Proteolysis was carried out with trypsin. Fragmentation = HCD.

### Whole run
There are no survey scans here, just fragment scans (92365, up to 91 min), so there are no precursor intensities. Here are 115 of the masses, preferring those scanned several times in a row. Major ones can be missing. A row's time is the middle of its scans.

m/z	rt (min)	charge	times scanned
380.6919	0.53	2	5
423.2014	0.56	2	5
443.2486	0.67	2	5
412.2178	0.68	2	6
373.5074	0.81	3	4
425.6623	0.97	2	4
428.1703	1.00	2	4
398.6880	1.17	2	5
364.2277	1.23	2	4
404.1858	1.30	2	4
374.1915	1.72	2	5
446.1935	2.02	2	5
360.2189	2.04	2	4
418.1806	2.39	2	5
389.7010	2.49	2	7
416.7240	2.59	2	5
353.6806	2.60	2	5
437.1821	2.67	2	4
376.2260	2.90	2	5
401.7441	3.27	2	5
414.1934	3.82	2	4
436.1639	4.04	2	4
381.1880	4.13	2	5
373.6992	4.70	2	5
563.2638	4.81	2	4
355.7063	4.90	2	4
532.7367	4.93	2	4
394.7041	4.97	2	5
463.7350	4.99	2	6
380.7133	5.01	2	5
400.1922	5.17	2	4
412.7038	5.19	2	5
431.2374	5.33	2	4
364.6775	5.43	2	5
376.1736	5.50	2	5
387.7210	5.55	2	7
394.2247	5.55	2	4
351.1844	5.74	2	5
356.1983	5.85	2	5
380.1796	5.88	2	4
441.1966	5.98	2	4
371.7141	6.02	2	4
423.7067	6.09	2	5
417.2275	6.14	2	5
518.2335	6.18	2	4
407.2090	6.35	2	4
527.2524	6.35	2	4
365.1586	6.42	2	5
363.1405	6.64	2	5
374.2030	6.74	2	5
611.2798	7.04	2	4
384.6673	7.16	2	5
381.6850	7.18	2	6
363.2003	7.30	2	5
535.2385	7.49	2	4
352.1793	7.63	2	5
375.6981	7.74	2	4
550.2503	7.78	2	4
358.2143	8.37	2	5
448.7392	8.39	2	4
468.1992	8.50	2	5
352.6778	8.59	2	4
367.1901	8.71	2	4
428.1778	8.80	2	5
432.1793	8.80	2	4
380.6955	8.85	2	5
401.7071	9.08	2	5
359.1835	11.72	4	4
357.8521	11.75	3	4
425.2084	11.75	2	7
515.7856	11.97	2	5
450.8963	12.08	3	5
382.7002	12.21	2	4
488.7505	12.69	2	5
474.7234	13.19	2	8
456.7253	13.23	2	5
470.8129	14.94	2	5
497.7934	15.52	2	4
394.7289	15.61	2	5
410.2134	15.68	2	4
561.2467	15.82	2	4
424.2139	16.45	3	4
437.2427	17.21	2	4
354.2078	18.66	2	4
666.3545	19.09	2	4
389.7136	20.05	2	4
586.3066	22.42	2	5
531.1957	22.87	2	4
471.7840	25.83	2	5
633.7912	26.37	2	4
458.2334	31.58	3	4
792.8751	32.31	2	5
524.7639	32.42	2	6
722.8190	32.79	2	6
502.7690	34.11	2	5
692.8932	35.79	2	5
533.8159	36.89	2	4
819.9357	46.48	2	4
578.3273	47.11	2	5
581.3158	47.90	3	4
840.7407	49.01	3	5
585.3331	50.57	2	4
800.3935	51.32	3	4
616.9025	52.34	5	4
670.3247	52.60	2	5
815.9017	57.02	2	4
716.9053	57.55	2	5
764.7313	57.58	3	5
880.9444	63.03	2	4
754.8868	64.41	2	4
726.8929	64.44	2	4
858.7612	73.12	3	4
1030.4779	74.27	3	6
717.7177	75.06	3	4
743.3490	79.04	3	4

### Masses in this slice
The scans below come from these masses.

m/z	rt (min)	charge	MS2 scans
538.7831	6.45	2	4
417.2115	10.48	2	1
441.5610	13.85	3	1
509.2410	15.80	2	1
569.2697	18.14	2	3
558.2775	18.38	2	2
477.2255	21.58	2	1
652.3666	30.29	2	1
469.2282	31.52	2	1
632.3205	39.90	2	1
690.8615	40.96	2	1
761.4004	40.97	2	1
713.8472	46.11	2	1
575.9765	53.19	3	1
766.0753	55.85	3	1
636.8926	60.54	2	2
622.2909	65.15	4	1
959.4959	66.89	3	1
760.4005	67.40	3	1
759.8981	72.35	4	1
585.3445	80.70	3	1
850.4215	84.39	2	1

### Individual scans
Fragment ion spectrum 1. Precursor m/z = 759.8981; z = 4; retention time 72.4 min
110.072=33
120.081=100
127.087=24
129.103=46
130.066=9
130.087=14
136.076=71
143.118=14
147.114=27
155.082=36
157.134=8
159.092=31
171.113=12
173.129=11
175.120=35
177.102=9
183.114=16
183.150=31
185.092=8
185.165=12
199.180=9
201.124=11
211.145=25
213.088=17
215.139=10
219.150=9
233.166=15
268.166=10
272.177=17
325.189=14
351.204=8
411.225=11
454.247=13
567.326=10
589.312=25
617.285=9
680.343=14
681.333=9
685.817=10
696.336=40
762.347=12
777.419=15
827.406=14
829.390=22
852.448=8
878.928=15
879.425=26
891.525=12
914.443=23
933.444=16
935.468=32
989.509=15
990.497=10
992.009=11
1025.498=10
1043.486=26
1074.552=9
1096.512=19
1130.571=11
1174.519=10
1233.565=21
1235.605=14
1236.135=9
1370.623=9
Potential peptides:
1) GPIWIPLNYLIVSSLHHYSQEPGPYR - very strong, 99%
Assignments:
175.120	y1
589.312	y5
933.444	y8
1096.512	y9
1233.565	y10
617.285	y10^2+
1370.623	y11
685.817	y11^2+
829.390	y14^2+
878.928	y15^2+
935.468	y16^2+
992.009	y17^2+
1130.571	y19^2+
155.082	b2
268.166	b3
454.247	b4
567.326	b5
891.525	b8
127.087	a2
173.129	int(SL-28)
183.114	int(SL-18)
183.150	int(PI-28)
201.124	int(SL)
211.145	int(PI)
325.189	int(PLN)
110.072	imm. H
136.076	imm. Y
159.092	imm. W
879.425	y15^2+ 13C

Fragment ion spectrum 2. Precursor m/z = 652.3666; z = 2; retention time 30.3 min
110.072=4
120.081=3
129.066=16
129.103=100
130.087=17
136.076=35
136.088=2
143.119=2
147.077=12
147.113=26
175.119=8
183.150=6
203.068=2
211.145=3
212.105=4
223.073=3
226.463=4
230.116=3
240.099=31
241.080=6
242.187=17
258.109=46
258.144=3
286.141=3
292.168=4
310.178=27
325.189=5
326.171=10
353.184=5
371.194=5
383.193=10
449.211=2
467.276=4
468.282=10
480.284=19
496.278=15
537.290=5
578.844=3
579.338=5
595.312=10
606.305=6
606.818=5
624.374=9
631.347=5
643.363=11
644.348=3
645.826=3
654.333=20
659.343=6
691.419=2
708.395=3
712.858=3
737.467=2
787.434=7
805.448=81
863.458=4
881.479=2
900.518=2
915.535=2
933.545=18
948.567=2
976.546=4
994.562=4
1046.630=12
Potential peptides:
1) EQLKPIDGLYK - very strong, 99%
Assignments:
147.113	y1
310.178	y2
480.284	y4
595.312	y5
708.395	y6
805.448	y7
933.545	y8
467.276	y8^2+
1046.630	y9
258.109	b2
371.194	b3
881.479	b8
994.562	b9
129.103	y1-18
130.087	y1-17
292.168	y2-18
787.434	y7-18
915.535	y8-18
578.844	y10-18^2+
579.338	y10-17^2+
240.099	b2-18
241.080	b2-17
353.184	b3-18
691.419	b6-18
863.458	b8-18
976.546	b9-18
230.116	a2
643.363	precursor-18^2+
183.150	int(PI-28)
211.145	int(PI)
242.187	int(LK)
286.141	int(IDG)
326.171	int(PID)
383.193	int(PIDG)
496.278	int(PIDGL)
659.343	int(PIDGLY)
136.076	imm. Y

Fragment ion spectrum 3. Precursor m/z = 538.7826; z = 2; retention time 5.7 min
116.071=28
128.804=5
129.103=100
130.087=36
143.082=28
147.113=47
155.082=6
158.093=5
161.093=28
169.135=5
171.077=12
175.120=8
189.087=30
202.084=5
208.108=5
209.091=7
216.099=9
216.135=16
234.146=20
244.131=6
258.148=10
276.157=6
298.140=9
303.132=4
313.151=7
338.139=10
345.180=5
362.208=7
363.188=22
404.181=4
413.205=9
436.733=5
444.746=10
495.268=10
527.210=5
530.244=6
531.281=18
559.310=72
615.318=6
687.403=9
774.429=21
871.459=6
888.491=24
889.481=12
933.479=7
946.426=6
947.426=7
Potential peptides:
1) STNSKPVSEK - very strong, 99%
Assignments:
147.113	y1
276.157	y2
363.188	y3
559.310	y5
687.403	y6
774.429	y7
888.491	y8
444.746	y8^2+
495.268	y9^2+
189.087	b2
303.132	b3
615.318	b6
129.103	y1-18
130.087	y1-17
258.148	y2-18
345.180	y3-18
871.459	y8-17
171.077	b2-18
161.093	a2
202.084	int(NS)
216.099	int(TN)
216.135	int(SK)
413.205	int(PVSE)

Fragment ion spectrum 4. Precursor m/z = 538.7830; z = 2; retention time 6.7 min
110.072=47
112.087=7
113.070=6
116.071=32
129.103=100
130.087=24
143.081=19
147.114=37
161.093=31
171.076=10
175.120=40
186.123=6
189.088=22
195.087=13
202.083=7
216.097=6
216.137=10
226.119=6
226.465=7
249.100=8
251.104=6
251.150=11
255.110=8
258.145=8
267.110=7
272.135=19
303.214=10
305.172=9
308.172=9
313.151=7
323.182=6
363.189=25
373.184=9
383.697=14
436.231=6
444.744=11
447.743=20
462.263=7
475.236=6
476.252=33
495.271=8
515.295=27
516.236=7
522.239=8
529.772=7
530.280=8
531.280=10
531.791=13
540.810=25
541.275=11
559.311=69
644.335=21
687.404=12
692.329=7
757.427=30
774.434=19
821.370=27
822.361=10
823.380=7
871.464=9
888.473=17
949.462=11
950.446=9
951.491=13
The same precursor as scan 3. Recurring here: that scan's y1, y3, y5, y6, y7, y8, y8^2+ and y9^2+.
Potential peptides:
1) STNSKPVSEK - very strong, 99%
Assignments:
147.114	y1
363.189	y3
462.263	y4
559.311	y5
687.404	y6
774.434	y7
888.473	y8
444.744	y8^2+
495.271	y9^2+
189.088	b2
129.103	y1-18
130.087	y1-17
258.145	y2-18
871.464	y8-17
436.231	y8-17^2+
171.076	b2-18
161.093	a2
529.772	precursor-18^2+

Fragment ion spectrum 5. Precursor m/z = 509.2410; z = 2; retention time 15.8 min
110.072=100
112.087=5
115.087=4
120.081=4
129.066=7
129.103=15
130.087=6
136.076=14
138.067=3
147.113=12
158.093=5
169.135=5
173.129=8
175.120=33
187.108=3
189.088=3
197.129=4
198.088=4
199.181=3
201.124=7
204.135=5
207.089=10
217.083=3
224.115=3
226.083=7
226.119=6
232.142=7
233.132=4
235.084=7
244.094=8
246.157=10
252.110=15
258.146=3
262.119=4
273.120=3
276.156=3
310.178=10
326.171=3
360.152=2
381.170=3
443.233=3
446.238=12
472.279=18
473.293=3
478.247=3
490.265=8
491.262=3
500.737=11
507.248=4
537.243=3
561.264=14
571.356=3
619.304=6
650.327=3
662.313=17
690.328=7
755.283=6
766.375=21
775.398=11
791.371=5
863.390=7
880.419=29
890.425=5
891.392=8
Potential peptides:
1) HNFELSDR - very strong, 99%
Assignments:
175.120	y1
490.265	y4
619.304	y5
766.375	y6
880.419	y7
252.110	b2
158.093	y1-17
273.120	y2-17
360.152	y3-17
863.390	y7-17
235.084	b2-17
381.170	b3-18
224.115	a2
173.129	int(LS-28)
201.124	int(LS)
262.119	int(NF)
110.072	imm. H
112.087	imm. R-17
120.081	imm. F

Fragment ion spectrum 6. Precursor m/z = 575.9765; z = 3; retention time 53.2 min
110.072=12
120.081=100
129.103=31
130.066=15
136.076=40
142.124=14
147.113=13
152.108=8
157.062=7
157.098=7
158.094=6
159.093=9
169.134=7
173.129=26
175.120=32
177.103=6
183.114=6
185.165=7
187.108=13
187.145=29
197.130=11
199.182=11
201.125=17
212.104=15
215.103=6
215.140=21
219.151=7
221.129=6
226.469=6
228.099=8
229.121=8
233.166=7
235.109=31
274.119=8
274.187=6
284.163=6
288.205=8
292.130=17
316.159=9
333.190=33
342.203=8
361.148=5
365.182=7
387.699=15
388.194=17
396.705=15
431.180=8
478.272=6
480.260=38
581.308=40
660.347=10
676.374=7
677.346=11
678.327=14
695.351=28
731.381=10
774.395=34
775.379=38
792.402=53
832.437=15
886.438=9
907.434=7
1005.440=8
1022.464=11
Potential peptides: not identified

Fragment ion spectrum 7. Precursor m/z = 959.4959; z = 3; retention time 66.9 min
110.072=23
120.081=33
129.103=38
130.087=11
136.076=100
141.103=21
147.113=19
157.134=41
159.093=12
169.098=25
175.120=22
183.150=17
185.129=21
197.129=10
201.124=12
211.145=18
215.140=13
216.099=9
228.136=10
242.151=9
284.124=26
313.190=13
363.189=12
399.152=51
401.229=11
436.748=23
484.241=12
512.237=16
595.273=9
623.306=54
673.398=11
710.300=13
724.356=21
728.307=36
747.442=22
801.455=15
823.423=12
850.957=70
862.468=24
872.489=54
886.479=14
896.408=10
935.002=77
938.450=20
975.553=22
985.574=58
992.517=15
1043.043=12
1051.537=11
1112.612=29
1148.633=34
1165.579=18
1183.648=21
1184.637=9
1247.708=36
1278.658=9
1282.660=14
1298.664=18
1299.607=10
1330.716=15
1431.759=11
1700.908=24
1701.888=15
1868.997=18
Potential peptides:
1) ALQSDSGTVNRVEQLLNLDVTPYTDK - strong, 90%
Assignments:
147.113	y1
363.189	y3
623.306	y5
724.356	y6
823.423	y7
938.450	y8
1051.537	y9
1165.579	y10
1278.658	y11
1282.660	y23^2+
185.129	b2
313.190	b3
129.103	y1-18
130.087	y1-17
157.134	a2
136.076	imm. Y

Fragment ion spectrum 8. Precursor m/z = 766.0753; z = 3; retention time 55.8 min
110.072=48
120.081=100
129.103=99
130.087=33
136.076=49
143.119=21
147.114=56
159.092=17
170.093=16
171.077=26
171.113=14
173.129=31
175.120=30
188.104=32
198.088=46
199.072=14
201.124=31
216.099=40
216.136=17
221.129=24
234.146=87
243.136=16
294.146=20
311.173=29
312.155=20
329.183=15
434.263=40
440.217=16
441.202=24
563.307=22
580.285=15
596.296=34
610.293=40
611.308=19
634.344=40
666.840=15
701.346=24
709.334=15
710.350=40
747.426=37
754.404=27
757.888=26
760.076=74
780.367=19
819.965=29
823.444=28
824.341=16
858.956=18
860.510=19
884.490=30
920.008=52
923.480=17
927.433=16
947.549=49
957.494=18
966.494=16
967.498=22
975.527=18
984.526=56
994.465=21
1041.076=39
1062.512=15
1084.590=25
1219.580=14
Potential peptides:
1) QSIEAEGLRDHLSLLAESLSK - very strong, 99%
Assignments:
147.114	y1
234.146	y2
434.263	y4
563.307	y5
634.344	y6
747.426	y7
860.510	y8
947.549	y9
819.965	y15^2+
884.490	y16^2+
920.008	y17^2+
1041.076	y19^2+
1084.590	y20^2+
216.099	b2
329.183	b3
984.526	b9
129.103	y1-18
130.087	y1-17
216.136	y2-18
975.527	y18-18^2+
198.088	b2-18
199.072	b2-17
311.173	b3-18
312.155	b3-17
440.217	b4-18
441.202	b4-17
966.494	b9-18
967.498	b9-17
1219.580	b11-17
610.293	b11-17^2+
666.840	b12-17^2+
710.350	b13-17^2+
823.444	b15-17^2+
858.956	b16-17^2+
923.480	b17-17^2+
188.104	a2
760.076	precursor-18^3+
143.119	int(GL-28)
171.113	int(GL)
173.129	int(SI-28)
201.124	int(SI)
243.136	int(IE)
110.072	imm. H

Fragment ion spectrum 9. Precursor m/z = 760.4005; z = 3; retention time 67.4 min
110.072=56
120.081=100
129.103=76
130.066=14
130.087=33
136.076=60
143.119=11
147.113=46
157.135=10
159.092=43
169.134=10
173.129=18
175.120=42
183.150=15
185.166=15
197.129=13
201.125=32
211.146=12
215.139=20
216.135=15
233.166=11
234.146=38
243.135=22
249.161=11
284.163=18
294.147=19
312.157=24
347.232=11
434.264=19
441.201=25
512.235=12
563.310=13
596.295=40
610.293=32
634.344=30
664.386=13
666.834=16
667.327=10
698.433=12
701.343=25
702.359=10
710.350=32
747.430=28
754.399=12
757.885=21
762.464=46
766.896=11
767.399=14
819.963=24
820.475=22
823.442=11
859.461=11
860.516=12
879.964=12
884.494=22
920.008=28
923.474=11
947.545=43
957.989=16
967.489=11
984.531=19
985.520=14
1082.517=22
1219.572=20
Compared with scan 8, the neutral mass is about 17.02 Da lighter. The peaks in common include that scan's y5, y6, y7, y8, y9, y15^2+, y16^2+ and y17^2+. Shifted by that mass: that scan's b3 to 312.157, b9 to 967.489.
Potential peptides:
1) [-17.0265]-QSIEAEGLRDHLSLLAESLSK - very strong, 99%
Assignments:
147.113	y1
234.146	y2
347.232	y3
434.264	y4
563.310	y5
634.344	y6
747.430	y7
860.516	y8
947.545	y9
819.963	y15^2+
884.494	y16^2+
920.008	y17^2+
984.531	y18^2+
312.157	b3
441.201	b4
512.235	b5
967.489	b9
1082.517	b10
1219.572	b11
610.293	b11^2+
666.834	b12^2+
710.350	b13^2+
766.896	b14^2+
823.442	b15^2+
923.474	b17^2+
129.103	y1-18
130.087	y1-17
216.135	y2-18
294.147	b3-18
701.343	b13-18^2+
757.885	b14-18^2+
957.989	b18-18^2+
284.163	a3
754.399	precursor-18^3+
173.129	int(SI-28)
201.125	int(SI)
215.139	int(IE-28)
243.135	int(IE)
110.072	imm. H
767.399	b14^2+ 13C

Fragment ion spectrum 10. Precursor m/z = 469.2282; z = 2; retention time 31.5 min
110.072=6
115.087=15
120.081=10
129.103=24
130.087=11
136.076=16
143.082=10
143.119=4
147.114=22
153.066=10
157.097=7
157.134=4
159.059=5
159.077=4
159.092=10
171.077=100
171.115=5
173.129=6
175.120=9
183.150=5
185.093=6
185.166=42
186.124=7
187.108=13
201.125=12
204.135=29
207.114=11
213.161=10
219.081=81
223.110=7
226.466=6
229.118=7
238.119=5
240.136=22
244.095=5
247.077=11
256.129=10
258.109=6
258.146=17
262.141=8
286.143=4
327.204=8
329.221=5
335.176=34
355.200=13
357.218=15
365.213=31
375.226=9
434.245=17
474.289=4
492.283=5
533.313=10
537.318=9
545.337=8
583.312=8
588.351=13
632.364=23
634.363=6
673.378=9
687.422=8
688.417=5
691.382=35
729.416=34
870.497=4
Potential peptides:
1) DMGTVVMGK - very strong, 99%
Assignments:
147.114	y1
204.135	y2
335.176	y3
434.245	y4
533.313	y5
634.363	y6
691.382	y7
247.077	b2
129.103	y1-18
130.087	y1-17
186.124	y2-18
187.108	y2-17
673.378	y7-18
219.081	a2
240.136	int(GTV-18)
258.146	int(GTV)

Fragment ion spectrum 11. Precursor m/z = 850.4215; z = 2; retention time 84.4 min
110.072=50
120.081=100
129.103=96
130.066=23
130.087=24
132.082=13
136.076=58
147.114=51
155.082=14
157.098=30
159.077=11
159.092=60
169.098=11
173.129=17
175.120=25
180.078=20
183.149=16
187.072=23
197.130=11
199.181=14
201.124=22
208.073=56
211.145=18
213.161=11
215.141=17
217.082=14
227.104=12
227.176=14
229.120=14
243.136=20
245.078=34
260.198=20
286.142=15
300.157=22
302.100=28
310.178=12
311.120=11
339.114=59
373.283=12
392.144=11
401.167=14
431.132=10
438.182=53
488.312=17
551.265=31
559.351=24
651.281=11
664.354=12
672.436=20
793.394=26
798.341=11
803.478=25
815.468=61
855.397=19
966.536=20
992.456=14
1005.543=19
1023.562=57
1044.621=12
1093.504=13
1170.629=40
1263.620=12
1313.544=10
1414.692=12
Potential peptides:
1) VGEDEFGYMLADILK - strong, 90%
Assignments:
147.114	y1
260.198	y2
373.283	y3
488.312	y4
559.351	y5
672.436	y6
803.478	y7
966.536	y8
1023.562	y9
1170.629	y10
1414.692	y12
157.098	b2
286.142	b3
401.167	b4
130.087	y1-17
1005.543	y9-18
129.103	a2
159.077	int(GE-28)
187.072	int(GE)
199.181	int(IL-28)
201.124	int(DI-28)
217.082	int(ED-28)
227.176	int(IL)
229.120	int(DI)
245.078	int(ED)
300.157	int(LAD)
302.100	int(GED)
120.081	imm. F
136.076	imm. Y

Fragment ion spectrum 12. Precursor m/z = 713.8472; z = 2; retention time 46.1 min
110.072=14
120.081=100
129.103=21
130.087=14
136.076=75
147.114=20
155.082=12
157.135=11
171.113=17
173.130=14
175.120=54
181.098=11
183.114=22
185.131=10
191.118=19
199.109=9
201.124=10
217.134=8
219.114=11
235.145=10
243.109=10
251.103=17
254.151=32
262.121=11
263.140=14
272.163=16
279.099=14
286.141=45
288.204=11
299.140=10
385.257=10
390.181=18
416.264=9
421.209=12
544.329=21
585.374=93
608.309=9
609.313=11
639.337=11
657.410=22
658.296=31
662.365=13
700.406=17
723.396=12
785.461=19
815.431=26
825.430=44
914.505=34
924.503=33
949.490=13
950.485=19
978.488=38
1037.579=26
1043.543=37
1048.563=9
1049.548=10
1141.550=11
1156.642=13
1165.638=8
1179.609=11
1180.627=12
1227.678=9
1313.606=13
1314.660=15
Potential peptides:
1) LGDYYDDPTVLR - very strong, 99%
Assignments:
175.120	y1
288.204	y2
585.374	y5
700.406	y6
815.431	y7
978.488	y8
1141.550	y9
1313.606	y11
171.113	b2
286.141	b3
136.076	imm. Y

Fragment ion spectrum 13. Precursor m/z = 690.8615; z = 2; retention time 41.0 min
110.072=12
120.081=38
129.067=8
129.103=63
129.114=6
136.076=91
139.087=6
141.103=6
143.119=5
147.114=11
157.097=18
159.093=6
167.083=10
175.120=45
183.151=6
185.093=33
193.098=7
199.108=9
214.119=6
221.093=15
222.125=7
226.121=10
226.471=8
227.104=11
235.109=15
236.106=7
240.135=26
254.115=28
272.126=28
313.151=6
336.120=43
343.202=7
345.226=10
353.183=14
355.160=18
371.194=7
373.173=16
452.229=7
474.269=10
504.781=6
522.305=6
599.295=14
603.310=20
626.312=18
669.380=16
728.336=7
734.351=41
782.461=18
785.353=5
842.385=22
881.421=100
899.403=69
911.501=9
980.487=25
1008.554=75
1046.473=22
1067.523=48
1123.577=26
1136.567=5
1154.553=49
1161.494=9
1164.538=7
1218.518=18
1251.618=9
Potential peptides:
1) EKDPELFYLAR - very strong, 99%
Assignments:
175.120	y1
522.305	y4
669.380	y5
782.461	y6
911.501	y7
1008.554	y8
504.781	y8^2+
1123.577	y9
373.173	b3
240.135	b2-18
355.160	b3-18
120.081	imm. F
129.114	imm. R
136.076	imm. Y
Probably co-isolated: GAPSSVFMEEAVR/2 at m/z 690.33, with b2 129.067, b3 226.121, b4 313.151, y3 345.226, y4 474.269, y5 603.310, y6 734.351, y7 881.421, y8 980.487, y9 1067.523, y10 1154.553

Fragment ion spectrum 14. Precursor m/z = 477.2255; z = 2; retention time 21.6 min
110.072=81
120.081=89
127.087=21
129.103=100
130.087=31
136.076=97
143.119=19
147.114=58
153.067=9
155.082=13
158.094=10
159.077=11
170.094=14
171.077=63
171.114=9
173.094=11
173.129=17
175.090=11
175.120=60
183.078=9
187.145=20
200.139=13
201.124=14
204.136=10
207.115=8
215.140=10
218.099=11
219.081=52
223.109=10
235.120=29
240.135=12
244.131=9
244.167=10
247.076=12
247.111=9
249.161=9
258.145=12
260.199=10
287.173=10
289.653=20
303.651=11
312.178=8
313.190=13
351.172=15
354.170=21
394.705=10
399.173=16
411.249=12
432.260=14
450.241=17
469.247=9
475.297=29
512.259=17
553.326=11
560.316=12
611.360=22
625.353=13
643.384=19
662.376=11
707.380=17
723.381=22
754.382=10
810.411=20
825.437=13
Compared with scan 10, this peptide measures about 15.99 Da heavier. The peaks in common include that scan's b2, y1 and y2. Moved by the same mass: scan 10's y3 to 351.172, y4 to 450.241, y7 to 707.380.
Potential peptides:
1) DMGTVVM[+15.9949]GK - very strong, 99%
Assignments:
147.114	y1
204.136	y2
351.172	y3
450.241	y4
707.380	y7
247.076	b2
129.103	y1-18
130.087	y1-17
287.173	y3-64
643.384	y7-64
219.081	a2

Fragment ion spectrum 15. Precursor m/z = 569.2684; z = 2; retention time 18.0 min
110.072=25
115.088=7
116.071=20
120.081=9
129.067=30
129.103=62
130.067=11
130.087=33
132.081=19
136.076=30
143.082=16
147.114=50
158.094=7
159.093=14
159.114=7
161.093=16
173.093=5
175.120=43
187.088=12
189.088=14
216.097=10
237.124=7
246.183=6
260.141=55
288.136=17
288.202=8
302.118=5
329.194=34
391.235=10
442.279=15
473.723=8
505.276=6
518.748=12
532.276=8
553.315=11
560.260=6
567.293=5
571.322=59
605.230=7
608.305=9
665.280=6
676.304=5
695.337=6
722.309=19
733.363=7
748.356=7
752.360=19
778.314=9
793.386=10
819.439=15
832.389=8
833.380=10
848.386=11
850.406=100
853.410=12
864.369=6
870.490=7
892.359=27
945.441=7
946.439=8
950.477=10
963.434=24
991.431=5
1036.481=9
Potential peptides:
1) TWGGQPENVK, carrying a sodium ion in place of a proton (+21.982 Da) at an undetermined site - strong, 90%
Assignments:
147.114	y1
246.183	y2
608.305	y5
793.386	y7
850.406	y8
1036.481	y9
518.748	y9^2+
288.136	b2
778.314	b7
892.359	b8
991.431	b9
129.103	y1-18
130.087	y1-17
833.380	y8-17
260.141	a2
864.369	a8
963.434	a9
159.093	imm. W

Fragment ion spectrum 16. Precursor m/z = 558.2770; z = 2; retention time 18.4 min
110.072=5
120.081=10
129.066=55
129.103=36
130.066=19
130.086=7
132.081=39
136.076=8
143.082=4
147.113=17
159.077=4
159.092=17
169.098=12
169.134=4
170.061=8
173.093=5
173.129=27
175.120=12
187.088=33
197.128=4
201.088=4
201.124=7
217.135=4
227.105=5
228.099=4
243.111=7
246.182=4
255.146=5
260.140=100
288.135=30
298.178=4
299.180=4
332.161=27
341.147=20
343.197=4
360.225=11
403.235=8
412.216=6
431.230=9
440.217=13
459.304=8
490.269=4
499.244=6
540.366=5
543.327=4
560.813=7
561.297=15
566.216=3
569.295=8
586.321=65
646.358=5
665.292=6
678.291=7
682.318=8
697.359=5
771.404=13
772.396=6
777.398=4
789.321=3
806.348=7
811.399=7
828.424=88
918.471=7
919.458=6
Against scan 15, this peptide measures about 21.98 Da lighter. Shared peaks include that scan's b2, y1 and y2. Moved by the same mass: that scan's y5 to 586.321, y7 to 771.404, y8 to 828.424.
Potential peptides:
1) TWGGQPENVK - very strong, 99%
Assignments:
147.113	y1
246.182	y2
360.225	y3
586.321	y5
771.404	y7
828.424	y8
288.135	b2
129.103	y1-18
130.086	y1-17
343.197	y3-17
569.295	y5-17
697.359	y6-17
811.399	y8-17
499.244	y9-17^2+
260.140	a2
227.105	int(PE)
243.111	int(GGQ)
341.147	int(PEN)
440.217	int(PENV)
159.092	imm. W

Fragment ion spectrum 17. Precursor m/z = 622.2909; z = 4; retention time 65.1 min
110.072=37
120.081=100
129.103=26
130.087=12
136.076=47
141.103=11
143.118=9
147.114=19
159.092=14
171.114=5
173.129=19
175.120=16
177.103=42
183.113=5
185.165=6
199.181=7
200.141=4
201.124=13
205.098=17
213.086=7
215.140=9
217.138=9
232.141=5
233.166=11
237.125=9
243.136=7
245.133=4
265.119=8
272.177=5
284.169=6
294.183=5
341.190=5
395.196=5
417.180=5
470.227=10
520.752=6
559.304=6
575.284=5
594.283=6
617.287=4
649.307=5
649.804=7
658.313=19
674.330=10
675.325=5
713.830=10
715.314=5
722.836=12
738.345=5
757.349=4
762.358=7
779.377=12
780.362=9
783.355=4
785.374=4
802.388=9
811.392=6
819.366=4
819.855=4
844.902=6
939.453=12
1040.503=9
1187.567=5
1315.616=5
Potential peptides:
1) GFETVTYMLEGAFTHQDFAGHK - very strong, 99%
Assignments:
147.114	y1
284.169	y2
341.190	y3
559.304	y5
674.330	y6
802.388	y7
939.453	y8
470.227	y8^2+
1040.503	y9
520.752	y9^2+
1187.567	y10
594.283	y10^2+
1315.616	y12
658.313	y12^2+
722.836	y13^2+
779.377	y14^2+
844.902	y15^2+
205.098	b2
129.103	y1-18
130.087	y1-17
649.307	y12-18^2+
649.804	y12-17^2+
713.830	y13-18^2+
417.180	b4-18
617.287	b6-18
780.362	b7-18
177.103	a2
173.129	int(TV-28)
183.113	int(TV-18)
201.124	int(TV)
215.140	int(LE-28)
217.138	int(ML-28)
237.125	int(TY-28)
243.136	int(LE)
245.133	int(ML)
265.119	int(TY)
110.072	imm. H
120.081	imm. F
136.076	imm. Y

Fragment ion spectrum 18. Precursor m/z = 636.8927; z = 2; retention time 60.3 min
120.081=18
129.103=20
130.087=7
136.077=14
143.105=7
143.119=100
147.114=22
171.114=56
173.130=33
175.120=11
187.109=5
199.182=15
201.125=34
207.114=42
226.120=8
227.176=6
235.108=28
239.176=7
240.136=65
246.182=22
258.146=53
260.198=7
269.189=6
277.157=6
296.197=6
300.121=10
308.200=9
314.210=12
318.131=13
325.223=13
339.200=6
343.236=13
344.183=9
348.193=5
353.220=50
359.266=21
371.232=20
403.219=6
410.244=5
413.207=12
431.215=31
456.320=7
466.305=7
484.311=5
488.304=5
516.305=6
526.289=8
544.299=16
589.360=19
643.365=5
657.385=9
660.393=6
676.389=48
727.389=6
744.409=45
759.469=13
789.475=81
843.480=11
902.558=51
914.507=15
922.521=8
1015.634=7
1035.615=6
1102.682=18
Potential peptides:
1) GISLILSTEIVK - very strong, 99%
Assignments:
147.114	y1
246.182	y2
359.266	y3
488.304	y4
589.360	y5
676.389	y6
789.475	y7
902.558	y8
1015.634	y9
1102.682	y10
171.114	b2
258.146	b3
371.232	b4
484.311	b5
914.507	b9
129.103	y1-18
130.087	y1-17
240.136	b3-18
353.220	b4-18
466.305	b5-18
143.119	a2
343.236	a4
456.320	a5
173.130	int(IS-28)
199.182	int(LI-28)
201.125	int(IS)
227.176	int(LI)
296.197	int(ISL-18)
300.121	int(STE-18)
314.210	int(ISL)
318.131	int(STE)
344.183	int(TEI)
431.215	int(LSTE)

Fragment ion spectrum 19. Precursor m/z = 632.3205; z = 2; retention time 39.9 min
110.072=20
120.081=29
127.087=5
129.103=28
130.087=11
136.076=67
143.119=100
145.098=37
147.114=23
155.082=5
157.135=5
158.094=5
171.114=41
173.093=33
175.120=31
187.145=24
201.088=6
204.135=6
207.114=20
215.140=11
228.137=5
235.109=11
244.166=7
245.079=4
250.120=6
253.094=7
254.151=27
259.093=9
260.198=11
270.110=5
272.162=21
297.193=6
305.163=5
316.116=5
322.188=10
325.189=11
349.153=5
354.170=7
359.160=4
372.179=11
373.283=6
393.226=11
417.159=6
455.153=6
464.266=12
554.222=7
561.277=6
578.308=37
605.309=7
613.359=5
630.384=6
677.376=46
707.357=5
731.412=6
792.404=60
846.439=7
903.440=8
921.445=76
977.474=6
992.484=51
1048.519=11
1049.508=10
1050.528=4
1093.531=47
Potential peptides:
1) GITAEDVNAAFR - very strong, 99%
Assignments:
175.120	y1
322.188	y2
393.226	y3
464.266	y4
578.308	y5
677.376	y6
792.404	y7
921.445	y8
992.484	y9
1093.531	y10
171.114	b2
272.162	b3
158.094	y1-17
305.163	y2-17
561.277	y5-17
903.440	y8-18
254.151	b3-18
325.189	b4-18
143.119	a2
244.166	a3
145.098	int(TA-28)
155.082	int(TA-18)
173.093	int(TA)
187.145	int(IT-28)
201.088	int(AE)
215.140	int(IT)
245.079	int(ED)
316.116	int(AED)
120.081	imm. F

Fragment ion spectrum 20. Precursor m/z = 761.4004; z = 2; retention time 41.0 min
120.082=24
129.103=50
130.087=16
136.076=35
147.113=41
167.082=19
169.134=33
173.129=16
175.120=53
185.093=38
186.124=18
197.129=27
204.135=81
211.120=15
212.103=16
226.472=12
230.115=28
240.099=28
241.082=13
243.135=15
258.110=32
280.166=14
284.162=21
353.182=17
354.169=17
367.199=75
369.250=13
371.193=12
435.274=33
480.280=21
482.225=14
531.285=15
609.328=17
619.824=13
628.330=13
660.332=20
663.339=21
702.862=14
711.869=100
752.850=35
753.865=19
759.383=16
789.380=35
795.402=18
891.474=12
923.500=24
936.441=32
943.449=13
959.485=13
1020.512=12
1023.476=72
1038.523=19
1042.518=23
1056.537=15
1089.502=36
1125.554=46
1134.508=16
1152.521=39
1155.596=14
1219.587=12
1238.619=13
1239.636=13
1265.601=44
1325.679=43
Potential peptides:
1) VPSLSDKWEIYGK - very strong, 99%
Assignments:
147.113	y1
204.135	y2
367.199	y3
480.280	y4
609.328	y5
795.402	y6
923.500	y7
1038.523	y8
1125.554	y9
1238.619	y10
619.824	y10^2+
1325.679	y11
663.339	y11^2+
711.869	y12^2+
197.129	b2
284.162	b3
1042.518	b9
1155.596	b10
129.103	y1-18
130.087	y1-17
186.124	y2-18
1020.512	y8-18
702.862	y12-18^2+
169.134	a2
167.082	int(PS-18)
185.093	int(PS)
243.135	int(EI)
628.330	int(PSLSDK)
136.076	imm. Y
Probably co-isolated: QELESFEENIER/2 at m/z 761.85, with y1 175.120, b2 258.110, b3 371.193, y5 660.332, y7 936.441, y8 1023.476, y9 1152.521, y10 1265.601

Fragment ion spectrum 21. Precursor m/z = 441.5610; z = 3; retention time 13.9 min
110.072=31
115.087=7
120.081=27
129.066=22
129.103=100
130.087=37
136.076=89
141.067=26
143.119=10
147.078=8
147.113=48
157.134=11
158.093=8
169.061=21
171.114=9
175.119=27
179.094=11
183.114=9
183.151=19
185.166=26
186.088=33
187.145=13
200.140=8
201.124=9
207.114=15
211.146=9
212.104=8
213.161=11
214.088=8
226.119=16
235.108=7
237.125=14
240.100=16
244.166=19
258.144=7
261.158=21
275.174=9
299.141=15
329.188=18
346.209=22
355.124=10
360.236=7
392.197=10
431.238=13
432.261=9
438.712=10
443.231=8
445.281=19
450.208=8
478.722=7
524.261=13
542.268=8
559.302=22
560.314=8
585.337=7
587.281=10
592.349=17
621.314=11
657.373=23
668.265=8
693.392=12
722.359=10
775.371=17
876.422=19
Potential peptides:
1) VLAYTGNEDGRK - moderate, 80%
Assignments:
147.113	y1
360.236	y3
775.371	y7
876.422	y8
438.712	y8^2+
213.161	b2
129.103	y1-18
130.087	y1-17
587.281	y5-17
185.166	a2
136.076	imm. Y

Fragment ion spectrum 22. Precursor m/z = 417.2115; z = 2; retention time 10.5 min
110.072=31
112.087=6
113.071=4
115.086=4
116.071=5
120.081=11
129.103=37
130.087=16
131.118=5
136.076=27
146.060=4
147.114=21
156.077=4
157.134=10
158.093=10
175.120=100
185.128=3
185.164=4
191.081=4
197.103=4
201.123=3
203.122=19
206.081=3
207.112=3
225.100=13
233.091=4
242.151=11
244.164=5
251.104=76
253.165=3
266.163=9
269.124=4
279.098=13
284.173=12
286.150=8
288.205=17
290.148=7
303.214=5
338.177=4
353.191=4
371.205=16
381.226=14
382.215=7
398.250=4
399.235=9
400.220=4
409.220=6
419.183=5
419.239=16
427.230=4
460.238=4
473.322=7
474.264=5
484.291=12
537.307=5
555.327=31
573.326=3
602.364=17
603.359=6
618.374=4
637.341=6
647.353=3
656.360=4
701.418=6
Potential peptides:
1) DYAISHK - strong, 90%
Assignments:
147.114	y1
284.173	y2
371.205	y3
484.291	y4
555.327	y5
279.098	b2
129.103	y1-18
130.087	y1-17
266.163	y2-18
353.191	y3-18
251.104	a2
409.220	int(AISH)
110.072	imm. H
136.076	imm. Y

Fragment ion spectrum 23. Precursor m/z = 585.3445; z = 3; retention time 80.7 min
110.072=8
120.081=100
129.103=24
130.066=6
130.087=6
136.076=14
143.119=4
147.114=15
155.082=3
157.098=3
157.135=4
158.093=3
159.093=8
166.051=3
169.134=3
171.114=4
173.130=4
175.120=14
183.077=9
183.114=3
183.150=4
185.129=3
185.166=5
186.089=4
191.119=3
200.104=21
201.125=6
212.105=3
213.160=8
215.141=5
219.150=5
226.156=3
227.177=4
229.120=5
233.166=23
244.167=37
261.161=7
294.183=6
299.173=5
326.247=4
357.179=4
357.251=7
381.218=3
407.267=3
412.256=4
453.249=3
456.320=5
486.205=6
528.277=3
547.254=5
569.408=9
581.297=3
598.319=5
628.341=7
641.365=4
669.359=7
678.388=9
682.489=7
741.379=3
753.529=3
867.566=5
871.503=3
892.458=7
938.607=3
Potential peptides:
1) AQLGVEAFANALLVIPK - very strong, 99%
Assignments:
147.114	y1
244.167	y2
357.251	y3
456.320	y4
569.408	y5
682.489	y6
753.529	y7
867.566	y8
938.607	y9
200.104	b2
598.319	b6
669.359	b7
129.103	y1-18
130.087	y1-17
226.156	y2-18
183.077	b2-17
581.297	b6-17
641.365	a7
143.119	int(LG-28)
157.098	int(GV)
157.135	int(AL-28)
158.093	int(AN-28)
171.114	int(LG)
185.129	int(AL)
185.166	int(LV-28)
186.089	int(AN)
201.125	int(VE-28)
213.160	int(LV)
227.177	int(LL)
229.120	int(VE)
299.173	int(QLG)
326.247	int(LLV)
357.179	int(GVEA)
412.256	int(NALL)
120.081	imm. F

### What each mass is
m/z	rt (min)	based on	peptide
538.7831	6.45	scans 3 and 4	STNSKPVSEK
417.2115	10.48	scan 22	DYAISHK
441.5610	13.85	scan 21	VLAYTGNEDGRK (uncertain)
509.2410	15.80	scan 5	HNFELSDR
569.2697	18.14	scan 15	TWGGQPENVK with a sodium ion in place of a proton (+21.982 Da) (unlocalised)
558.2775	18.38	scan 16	TWGGQPENVK
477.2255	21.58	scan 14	DMGTVVM[+15.9949]GK
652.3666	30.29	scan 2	EQLKPIDGLYK
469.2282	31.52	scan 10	DMGTVVMGK
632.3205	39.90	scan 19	GITAEDVNAAFR
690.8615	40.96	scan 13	EKDPELFYLAR
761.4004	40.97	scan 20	VPSLSDKWEIYGK
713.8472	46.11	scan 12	LGDYYDDPTVLR
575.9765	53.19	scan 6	unassigned
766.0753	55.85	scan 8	QSIEAEGLRDHLSLLAESLSK
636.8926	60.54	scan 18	GISLILSTEIVK
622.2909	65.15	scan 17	GFETVTYMLEGAFTHQDFAGHK
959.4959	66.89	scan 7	ALQSDSGTVNRVEQLLNLDVTPYTDK
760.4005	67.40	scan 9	[-17.0265]-QSIEAEGLRDHLSLLAESLSK
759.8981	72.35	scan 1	GPIWIPLNYLIVSSLHHYSQEPGPYR
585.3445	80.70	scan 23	AQLGVEAFANALLVIPK
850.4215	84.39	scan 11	VGEDEFGYMLADILK